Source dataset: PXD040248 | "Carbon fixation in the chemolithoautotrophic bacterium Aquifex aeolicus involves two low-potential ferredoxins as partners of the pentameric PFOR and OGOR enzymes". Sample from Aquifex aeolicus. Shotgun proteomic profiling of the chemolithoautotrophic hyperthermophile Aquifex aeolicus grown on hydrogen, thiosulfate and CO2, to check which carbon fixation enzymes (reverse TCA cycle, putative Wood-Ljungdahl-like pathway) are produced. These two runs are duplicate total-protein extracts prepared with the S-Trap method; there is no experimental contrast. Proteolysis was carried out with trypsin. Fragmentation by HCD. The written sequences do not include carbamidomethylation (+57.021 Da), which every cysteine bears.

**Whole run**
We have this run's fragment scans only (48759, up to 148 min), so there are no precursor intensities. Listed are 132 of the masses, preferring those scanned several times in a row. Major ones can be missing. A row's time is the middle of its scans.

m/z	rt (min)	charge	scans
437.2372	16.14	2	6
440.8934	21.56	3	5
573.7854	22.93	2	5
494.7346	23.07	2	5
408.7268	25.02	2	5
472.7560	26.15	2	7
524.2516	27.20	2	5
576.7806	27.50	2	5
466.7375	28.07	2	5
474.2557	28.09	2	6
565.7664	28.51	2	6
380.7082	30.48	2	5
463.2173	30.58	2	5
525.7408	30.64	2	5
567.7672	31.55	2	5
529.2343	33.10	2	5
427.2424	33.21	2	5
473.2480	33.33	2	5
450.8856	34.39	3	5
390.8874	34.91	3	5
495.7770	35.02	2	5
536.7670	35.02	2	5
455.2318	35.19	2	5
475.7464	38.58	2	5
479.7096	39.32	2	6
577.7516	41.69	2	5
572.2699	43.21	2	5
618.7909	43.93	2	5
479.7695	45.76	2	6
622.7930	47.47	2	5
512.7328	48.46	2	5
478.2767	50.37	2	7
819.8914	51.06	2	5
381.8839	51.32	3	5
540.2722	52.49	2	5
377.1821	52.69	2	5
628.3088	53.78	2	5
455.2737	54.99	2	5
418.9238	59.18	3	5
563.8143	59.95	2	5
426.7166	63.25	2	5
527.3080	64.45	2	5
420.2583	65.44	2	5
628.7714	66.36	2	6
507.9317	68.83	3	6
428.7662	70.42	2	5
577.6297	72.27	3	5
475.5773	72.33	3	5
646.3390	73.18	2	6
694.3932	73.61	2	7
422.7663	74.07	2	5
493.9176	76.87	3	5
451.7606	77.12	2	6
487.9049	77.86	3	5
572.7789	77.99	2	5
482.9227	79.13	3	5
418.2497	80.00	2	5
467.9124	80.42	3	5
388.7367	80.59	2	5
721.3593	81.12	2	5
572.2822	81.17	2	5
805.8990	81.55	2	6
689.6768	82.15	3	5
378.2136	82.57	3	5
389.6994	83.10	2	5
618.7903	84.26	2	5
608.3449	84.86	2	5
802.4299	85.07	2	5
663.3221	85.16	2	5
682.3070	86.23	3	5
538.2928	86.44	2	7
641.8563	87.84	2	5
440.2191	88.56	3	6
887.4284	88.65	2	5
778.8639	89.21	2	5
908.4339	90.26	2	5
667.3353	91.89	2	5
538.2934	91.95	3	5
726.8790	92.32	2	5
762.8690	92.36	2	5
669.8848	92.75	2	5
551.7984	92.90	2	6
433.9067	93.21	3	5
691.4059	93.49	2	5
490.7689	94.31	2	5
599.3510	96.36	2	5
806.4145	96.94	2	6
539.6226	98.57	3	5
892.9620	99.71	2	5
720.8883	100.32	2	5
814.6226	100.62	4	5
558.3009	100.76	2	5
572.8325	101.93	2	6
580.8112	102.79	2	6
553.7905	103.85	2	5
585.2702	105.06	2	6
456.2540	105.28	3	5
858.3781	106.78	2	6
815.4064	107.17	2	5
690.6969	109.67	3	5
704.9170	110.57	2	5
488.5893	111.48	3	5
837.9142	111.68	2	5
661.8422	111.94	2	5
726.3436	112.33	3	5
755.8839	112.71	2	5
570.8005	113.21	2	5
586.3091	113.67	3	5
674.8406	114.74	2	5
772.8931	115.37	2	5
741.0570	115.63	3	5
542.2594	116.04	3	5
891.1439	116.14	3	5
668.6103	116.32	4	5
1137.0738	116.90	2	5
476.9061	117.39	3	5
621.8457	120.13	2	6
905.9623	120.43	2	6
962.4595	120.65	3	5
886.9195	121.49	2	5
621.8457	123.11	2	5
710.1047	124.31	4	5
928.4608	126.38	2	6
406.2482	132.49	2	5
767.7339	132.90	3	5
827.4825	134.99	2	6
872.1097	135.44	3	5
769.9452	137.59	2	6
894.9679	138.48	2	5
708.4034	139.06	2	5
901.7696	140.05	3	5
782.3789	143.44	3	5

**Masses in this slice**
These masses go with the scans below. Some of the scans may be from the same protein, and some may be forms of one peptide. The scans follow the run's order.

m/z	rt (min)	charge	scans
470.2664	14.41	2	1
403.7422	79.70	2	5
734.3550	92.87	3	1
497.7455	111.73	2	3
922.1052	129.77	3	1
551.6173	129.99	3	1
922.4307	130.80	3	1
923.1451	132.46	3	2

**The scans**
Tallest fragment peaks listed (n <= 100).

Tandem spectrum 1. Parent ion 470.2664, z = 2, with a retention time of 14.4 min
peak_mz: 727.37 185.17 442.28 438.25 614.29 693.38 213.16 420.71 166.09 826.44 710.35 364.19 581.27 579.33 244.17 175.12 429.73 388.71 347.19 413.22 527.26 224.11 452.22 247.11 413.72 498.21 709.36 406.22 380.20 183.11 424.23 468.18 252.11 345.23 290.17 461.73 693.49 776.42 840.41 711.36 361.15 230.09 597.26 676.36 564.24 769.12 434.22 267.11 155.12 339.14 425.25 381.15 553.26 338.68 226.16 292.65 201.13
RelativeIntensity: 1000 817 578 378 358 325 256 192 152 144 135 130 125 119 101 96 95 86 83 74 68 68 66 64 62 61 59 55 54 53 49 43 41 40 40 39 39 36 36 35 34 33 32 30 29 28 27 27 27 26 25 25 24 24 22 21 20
Top candidate: LVISNHEK [0.99]
Labelled peaks: internal-IS-H2O at 183.11, a2 at 185.17, internal-IS at 201.13, b2 at 213.16, internal-NH-CO at 224.11, internal-NH at 252.11, internal-HE at 267.11, internal-SNH at 339.14, y6++ at 364.19, y3 at 413.22, y7++ at 413.72, internal-ISNH at 452.22, internal-SNHE at 468.18, y4 at 527.26, y5-NH3 at 597.26, y5 at 614.29, y6-H2O at 709.36, y6-NH3 at 710.35, y6 at 727.37, y7 at 826.44
Probably co-isolated: VM(ox)NHPGLR (2+, m/z 470.25): y1 at 175.12, b2 at 247.11, y3 at 345.23, b3 at 361.15, y4 at 442.28, b4 at 498.21, y5 at 579.33, y6 at 693.38, y7 at 840.41

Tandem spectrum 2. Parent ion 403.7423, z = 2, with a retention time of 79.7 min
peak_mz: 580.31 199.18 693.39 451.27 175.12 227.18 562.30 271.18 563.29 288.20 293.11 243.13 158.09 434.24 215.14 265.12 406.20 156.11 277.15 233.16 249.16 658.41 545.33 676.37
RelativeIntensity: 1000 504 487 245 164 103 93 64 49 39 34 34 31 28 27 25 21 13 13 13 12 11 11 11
Top candidate: ILVYNGK [0.75]
Labelled peaks: a2 at 199.18, b2 at 227.18, y5-NH3 at 563.29, y5 at 580.31, y6-NH3 at 676.37, y6 at 693.39

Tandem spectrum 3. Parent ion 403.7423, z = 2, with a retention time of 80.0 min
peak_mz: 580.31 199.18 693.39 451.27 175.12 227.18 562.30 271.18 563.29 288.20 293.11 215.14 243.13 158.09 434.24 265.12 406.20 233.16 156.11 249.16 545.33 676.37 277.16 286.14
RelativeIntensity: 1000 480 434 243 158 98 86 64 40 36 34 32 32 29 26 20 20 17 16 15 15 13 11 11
Top candidate: ILVYNGK [0.75]
Labelled peaks: a2 at 199.18, b2 at 227.18, y5-NH3 at 563.29, y5 at 580.31, y6-NH3 at 676.37, y6 at 693.39

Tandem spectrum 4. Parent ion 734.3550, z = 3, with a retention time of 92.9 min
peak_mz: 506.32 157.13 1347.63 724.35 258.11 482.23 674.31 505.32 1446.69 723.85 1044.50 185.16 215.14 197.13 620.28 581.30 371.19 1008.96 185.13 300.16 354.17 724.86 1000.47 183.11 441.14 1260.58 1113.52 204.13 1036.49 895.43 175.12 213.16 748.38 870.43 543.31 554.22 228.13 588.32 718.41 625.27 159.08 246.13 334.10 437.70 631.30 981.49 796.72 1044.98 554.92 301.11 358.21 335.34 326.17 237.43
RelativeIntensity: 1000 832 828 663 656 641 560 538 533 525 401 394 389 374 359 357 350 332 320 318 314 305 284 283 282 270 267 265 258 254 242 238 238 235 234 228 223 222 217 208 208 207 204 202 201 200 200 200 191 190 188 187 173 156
Top candidate: IADNGGNIVSFDQHIDEQTK [0.90]
Labelled peaks: a2 at 157.13, b2 at 185.13, b3 at 300.16, internal-ADN at 301.11, y3-H2O at 358.21, y5 at 620.28, b7-NH3 at 625.27, y11++ at 674.31, y12++ at 723.85, y12++ M+1 at 724.35, y7 at 870.43, y18-NH3++ at 1000.47, y18++ at 1008.96, y19++ at 1044.50, y9 at 1113.52, y10 at 1260.58, y11 at 1347.63, y12 at 1446.69

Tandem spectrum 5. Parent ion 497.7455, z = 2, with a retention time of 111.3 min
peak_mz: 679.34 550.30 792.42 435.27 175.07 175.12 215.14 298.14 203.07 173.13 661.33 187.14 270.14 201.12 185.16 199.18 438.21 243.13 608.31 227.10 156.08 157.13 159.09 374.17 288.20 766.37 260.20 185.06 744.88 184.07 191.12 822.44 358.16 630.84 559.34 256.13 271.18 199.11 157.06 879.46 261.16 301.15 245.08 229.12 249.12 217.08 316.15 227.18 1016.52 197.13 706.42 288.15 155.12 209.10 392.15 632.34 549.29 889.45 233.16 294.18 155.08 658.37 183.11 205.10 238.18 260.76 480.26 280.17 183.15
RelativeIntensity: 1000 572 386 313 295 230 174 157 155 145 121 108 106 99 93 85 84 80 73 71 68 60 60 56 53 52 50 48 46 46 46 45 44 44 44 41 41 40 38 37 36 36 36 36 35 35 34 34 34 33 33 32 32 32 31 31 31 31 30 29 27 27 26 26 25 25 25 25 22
Top candidate: DSLEDFIR [0.99]
Labelled peaks: internal-SL-CO at 173.13, a2 at 175.07, y1 at 175.12, internal-SL-H2O at 183.11, b2-H2O at 185.06, internal-SL at 201.12, b2 at 203.07, internal-LE-CO at 215.14, internal-ED-CO at 217.08, internal-FI-CO at 233.16, internal-LE at 243.13, internal-ED at 245.08, internal-FI at 261.16, y2-NH3 at 271.18, a3 at 288.15, y2 at 288.20, b3-H2O at 298.14, b3 at 316.15, internal-LED at 358.16, internal-EDF at 392.15, y3 at 435.27, y4 at 550.30, y5-H2O at 661.33, y5 at 679.34, y6 at 792.42, y7 at 879.46

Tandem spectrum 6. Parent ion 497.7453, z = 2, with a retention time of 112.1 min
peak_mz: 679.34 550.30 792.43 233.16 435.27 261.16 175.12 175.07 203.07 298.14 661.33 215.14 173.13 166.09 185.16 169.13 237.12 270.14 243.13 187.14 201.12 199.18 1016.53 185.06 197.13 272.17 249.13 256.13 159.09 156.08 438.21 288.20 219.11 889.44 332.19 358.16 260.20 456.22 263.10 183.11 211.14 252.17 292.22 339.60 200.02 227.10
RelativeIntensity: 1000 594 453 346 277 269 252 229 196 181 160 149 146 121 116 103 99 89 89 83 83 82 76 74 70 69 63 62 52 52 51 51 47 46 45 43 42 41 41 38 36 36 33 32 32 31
Same precursor as scan 5. The peaks in common include scan 5's b2, y1, y2, y3, y4, y5 and y6.
Top candidate: DSLEDFIR [0.99]
Labelled peaks: internal-SL-CO at 173.13, a2 at 175.07, y1 at 175.12, internal-SL-H2O at 183.11, b2-H2O at 185.06, internal-SL at 201.12, b2 at 203.07, internal-LE-CO at 215.14, internal-FI-CO at 233.16, internal-LE at 243.13, internal-FI at 261.16, internal-DF at 263.10, y2 at 288.20, b3-H2O at 298.14, internal-LED at 358.16, y3 at 435.27, y4 at 550.30, y5-H2O at 661.33, y5 at 679.34, y6 at 792.43

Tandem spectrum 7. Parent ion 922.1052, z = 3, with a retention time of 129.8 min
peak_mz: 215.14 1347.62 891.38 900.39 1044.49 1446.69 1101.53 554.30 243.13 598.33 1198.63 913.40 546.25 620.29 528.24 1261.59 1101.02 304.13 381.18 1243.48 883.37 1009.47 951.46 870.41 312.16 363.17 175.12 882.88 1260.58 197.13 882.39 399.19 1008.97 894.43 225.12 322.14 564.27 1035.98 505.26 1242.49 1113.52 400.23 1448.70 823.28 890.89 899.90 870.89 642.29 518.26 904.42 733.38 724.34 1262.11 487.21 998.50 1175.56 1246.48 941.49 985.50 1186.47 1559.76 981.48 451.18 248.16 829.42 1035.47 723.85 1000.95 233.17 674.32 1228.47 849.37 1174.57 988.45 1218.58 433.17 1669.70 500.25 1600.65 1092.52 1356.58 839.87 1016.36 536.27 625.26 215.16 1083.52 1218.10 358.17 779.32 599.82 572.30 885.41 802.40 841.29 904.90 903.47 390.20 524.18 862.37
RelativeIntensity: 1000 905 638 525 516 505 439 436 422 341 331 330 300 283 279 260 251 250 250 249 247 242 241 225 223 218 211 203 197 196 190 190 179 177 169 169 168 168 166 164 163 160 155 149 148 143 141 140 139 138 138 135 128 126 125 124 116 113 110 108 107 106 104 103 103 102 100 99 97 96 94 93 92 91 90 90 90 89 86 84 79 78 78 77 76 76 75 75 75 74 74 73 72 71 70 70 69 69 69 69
Against scan 4, the neutral mass is about 563.25 Da heavier. The peaks in common include that scan's y9, y10, y11, y11++, y12, y12++, y18++ and y19++.
Top candidate: EISSFIADNGGNIVSFDQHIDEQTK [0.99]
Labelled peaks: a2 at 215.14, b2-H2O at 225.12, b2 at 243.13, y2 at 248.16, internal-SSF-H2O at 304.13, b3-H2O at 312.16, internal-SSF at 322.14, b4-H2O at 399.19, y4 at 505.26, a5 at 536.27, b5-H2O at 546.25, b5 at 564.27, y5 at 620.29, y11++ at 674.32, y12++ at 723.85, y6 at 733.38, y16++ at 894.43, y17++ at 951.46, y8 at 998.50, y18++ at 1008.97, y18++ M+1 at 1009.47, y19-H2O++ at 1035.47, y19-NH3++ at 1035.98, y19++ at 1044.49, y20-NH3++ at 1092.52, y20++ at 1101.02, y20++ M+1 at 1101.53, y9 at 1113.52, y21++ at 1174.57, y10 at 1260.58, y23++ at 1261.59, y11 at 1347.62, y12 at 1446.69, y13 at 1559.76

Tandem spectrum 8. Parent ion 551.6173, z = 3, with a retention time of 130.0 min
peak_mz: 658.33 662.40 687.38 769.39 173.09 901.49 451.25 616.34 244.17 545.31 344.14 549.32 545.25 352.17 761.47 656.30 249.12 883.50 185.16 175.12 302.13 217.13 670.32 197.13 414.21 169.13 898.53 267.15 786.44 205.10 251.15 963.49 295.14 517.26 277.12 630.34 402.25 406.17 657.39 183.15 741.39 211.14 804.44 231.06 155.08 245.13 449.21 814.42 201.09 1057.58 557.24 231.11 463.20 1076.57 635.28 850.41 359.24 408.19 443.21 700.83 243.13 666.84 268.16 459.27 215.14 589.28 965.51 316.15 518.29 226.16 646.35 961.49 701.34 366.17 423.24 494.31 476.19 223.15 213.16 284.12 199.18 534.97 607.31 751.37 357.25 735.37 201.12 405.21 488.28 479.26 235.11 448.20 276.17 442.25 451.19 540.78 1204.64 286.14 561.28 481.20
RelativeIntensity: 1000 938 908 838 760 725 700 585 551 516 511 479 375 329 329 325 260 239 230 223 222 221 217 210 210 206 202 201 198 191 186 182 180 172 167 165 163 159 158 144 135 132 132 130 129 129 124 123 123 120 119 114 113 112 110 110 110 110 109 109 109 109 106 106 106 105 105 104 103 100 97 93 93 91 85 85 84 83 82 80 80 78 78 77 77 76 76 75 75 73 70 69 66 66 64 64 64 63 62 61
Top candidate: TAEFFGVPFYHIPK [0.90]
Labelled peaks: b2-H2O at 155.08, b2 at 173.09, y2-H2O at 226.16, y2 at 244.17, b3-H2O at 284.12, b3 at 302.13, y3 at 357.25, b4 at 449.21, y7++ at 451.25, y4 at 494.31, b6-H2O at 635.28, y6 at 804.44, y7 at 901.49, y9 at 1057.58, y10 at 1204.64
Probably co-isolated: VPGSWEIPVAAGELAR (3+, m/z 551.30): y1 at 175.12, b2 at 197.13, y3 at 359.24, y4 at 488.28, y5 at 545.31, y6 at 616.34, b6 at 656.30, y7 at 687.38, b7 at 769.39, y9 at 883.50, b9 at 965.51

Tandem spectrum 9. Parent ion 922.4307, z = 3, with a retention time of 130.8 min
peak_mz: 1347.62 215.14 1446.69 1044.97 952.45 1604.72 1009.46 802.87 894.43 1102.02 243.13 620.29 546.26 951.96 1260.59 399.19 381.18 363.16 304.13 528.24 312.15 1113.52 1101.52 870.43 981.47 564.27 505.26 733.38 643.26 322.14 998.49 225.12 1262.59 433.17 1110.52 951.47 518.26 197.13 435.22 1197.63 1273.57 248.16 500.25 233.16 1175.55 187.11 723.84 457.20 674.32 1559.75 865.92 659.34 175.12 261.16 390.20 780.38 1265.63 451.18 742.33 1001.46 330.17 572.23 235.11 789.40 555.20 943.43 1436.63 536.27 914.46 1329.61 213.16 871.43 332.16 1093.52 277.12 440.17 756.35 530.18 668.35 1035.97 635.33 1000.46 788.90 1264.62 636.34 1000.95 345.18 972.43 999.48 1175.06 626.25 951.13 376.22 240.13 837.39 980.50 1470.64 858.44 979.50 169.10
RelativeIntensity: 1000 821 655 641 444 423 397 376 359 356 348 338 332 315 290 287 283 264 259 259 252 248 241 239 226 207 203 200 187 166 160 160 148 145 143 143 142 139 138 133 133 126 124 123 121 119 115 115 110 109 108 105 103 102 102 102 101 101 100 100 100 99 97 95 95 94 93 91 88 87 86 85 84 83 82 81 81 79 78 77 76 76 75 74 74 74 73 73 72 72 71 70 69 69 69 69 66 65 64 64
Compared with scan 7, this peptide measures about 0.98 Da heavier. The peaks in common include that scan's y8, y9, y10, y11, y11++, y12, y12++ and y16++. Moved by the same mass, divided by the ion's charge: scan 7's y18++ to 1009.46, y19++ to 1044.97, y20++ to 1101.52, y21++ to 1175.06.
Top candidate: EISSFIADN(deam)GGNIVSFDQHIDEQTK [0.95]
Labelled peaks: internal-VS-H2O at 169.10, internal-VS at 187.11, internal-IV at 213.16, a2 at 215.14, b2-H2O at 225.12, internal-FI-CO at 233.16, internal-SF at 235.11, b2 at 243.13, y2 at 248.16, internal-FI at 261.16, internal-SSF-H2O at 304.13, b3-H2O at 312.15, internal-SSF at 322.14, b3 at 330.17, y3 at 376.22, b4-H2O at 399.19, internal-ISSF at 435.22, y4 at 505.26, a5 at 536.27, b5-H2O at 546.26, b5 at 564.27, y5 at 620.29, b6-H2O at 659.34, y11++ at 674.32, y12++ at 723.84, y6 at 733.38, y13++ at 780.38, y15++ at 865.92, y7 at 870.43, y16++ at 894.43, y17-NH3++ at 943.43, y8-NH3 at 981.47, y8 at 998.49, y18-H2O++ at 1000.46, y18-NH3++ at 1000.95, y18-NH3++ M+1 at 1001.46, y18++ at 1009.46, y19-H2O++ at 1035.97, y19++ at 1044.97, y20++ at 1101.52, y20++ M+1 at 1102.02, y9 at 1113.52, y21++ at 1175.06, y21++ M+1 at 1175.55, y10 at 1260.59, y11-H2O at 1329.61, y11 at 1347.62, y12 at 1446.69

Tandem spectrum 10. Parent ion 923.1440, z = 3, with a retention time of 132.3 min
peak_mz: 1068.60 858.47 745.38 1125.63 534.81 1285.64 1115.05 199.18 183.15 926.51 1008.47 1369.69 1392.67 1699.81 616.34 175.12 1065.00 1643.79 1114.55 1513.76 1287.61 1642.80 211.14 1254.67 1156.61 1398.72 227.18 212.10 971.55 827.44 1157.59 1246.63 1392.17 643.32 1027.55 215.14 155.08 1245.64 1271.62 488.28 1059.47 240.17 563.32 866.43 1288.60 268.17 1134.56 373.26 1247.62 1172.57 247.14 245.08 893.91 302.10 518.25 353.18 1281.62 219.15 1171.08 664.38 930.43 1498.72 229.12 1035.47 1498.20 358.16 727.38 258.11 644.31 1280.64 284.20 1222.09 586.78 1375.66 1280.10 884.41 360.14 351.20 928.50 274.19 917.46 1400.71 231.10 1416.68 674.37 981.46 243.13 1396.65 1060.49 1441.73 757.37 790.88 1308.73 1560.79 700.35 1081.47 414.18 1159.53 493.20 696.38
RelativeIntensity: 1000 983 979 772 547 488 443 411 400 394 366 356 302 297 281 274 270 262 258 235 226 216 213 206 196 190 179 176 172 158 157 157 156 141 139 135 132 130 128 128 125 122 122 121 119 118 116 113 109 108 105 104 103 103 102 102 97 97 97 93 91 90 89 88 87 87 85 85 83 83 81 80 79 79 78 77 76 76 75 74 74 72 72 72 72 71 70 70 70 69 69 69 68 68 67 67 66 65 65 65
Top candidate: IIGATAHYVTEELDEGPIIEQDVVR [0.99]
Labelled peaks: internal-GP at 155.08, y1 at 175.12, internal-PI-CO at 183.15, a2 at 199.18, internal-PI at 211.14, internal-EL-CO at 215.14, b2 at 227.18, internal-LD at 229.12, internal-TE at 231.10, internal-EL at 243.13, internal-DE at 245.08, internal-EQ at 258.11, internal-GPI at 268.17, y2 at 274.19, b3 at 284.20, internal-DEG at 302.10, internal-ELD at 358.16, internal-TEE at 360.14, y3 at 373.26, y4 at 488.28, y9++ at 534.81, y10++ at 563.32, y5 at 616.34, b12++ at 643.32, b7 at 664.38, y6-H2O at 727.38, y6 at 745.38, b14++ at 757.37, b8 at 827.44, y7 at 858.47, precursor-NH3+++ at 917.46, b9 at 926.51, y8 at 971.55, b10 at 1027.55, y9 at 1068.60, y10 at 1125.63, b11 at 1156.61, b23++ at 1247.62, y11 at 1254.67, b12 at 1285.64, y12 at 1369.69, b13 at 1398.72, b14 at 1513.76, b15 at 1642.80, b15 M+1 at 1643.79, b16 at 1699.81

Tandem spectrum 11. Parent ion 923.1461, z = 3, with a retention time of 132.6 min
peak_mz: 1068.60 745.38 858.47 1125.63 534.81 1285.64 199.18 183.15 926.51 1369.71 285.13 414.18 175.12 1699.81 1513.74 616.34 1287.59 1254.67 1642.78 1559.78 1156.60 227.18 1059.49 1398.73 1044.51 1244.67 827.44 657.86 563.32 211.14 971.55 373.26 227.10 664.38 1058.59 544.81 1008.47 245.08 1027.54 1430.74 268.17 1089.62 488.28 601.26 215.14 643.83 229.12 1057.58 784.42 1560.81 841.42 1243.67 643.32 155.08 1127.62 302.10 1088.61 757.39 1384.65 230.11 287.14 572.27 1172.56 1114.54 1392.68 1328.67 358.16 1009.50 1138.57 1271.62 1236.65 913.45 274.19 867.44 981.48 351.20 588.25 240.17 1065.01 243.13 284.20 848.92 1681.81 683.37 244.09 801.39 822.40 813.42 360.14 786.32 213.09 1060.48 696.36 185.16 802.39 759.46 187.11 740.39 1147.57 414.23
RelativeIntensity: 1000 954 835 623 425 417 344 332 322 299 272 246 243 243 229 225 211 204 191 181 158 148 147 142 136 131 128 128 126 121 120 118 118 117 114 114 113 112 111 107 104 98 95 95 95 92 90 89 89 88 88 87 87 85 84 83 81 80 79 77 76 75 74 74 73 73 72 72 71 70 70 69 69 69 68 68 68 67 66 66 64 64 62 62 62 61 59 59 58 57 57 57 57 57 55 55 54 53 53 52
The same precursor as scan 10 and at about the same time. The peaks in common include that scan's y7, y8, y9, y9++, y10, y10++, y11 and y12.
Top candidate: IIGATAHYVTEELDEGPIIEQDVVR [0.99]
Labelled peaks: internal-GP at 155.08, y1 at 175.12, internal-PI-CO at 183.15, a2 at 199.18, internal-PI at 211.14, internal-EL-CO at 215.14, b2 at 227.18, internal-LD at 229.12, internal-GAT at 230.11, internal-EL at 243.13, internal-QD at 244.09, internal-DE at 245.08, internal-GPI at 268.17, y2 at 274.19, b3 at 284.20, internal-DEG at 302.10, internal-ELD at 358.16, internal-TEE at 360.14, y3 at 373.26, b8++ at 414.23, y4 at 488.28, y9++ at 534.81, y10++ at 563.32, y5 at 616.34, b12++ at 643.32, b12++ M+1 at 643.83, b7 at 664.38, internal-PIIEQD at 696.36, y6 at 745.38, b8 at 827.44, b16-H2O++ at 841.42, y7 at 858.47, b9 at 926.51, y8 at 971.55, y9 at 1068.60, y10 at 1125.63, y20-H2O++ at 1147.57, b11 at 1156.60, y11-H2O at 1236.65, y11 at 1254.67, b12 at 1285.64, y12 at 1369.71, b13 at 1398.73, b14 at 1513.74, b15 at 1642.78, b16-H2O at 1681.81, b16 at 1699.81

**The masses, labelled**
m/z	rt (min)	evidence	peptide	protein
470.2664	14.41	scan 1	LVISNHEK	purU
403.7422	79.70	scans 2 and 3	ILVYNGK (uncertain)	purU, if the peptide is right
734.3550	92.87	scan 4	IADNGGNIVSFDQHIDEQTK	purU
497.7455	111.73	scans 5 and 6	DSLEDFIR	purU
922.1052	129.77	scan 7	EISSFIADNGGNIVSFDQHIDEQTK	purU
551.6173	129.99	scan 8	TAEFFGVPFYHIPK	purU
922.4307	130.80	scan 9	EISSFIADN(deam)GGNIVSFDQHIDEQTK	purU
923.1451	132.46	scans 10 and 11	IIGATAHYVTEELDEGPIIEQDVVR	purU

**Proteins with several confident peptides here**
- Scans 1, 4, 5, 6, 7, 8, 9, 10 and 11: 6 peptides of Formyltetrahydrofolate deformylase (purU, O67681). These scans cover residues 19-43, 118-125, 129-142, 214-238 and 243-250 of its 283 residues. Scans 2 and 3 may belong here too.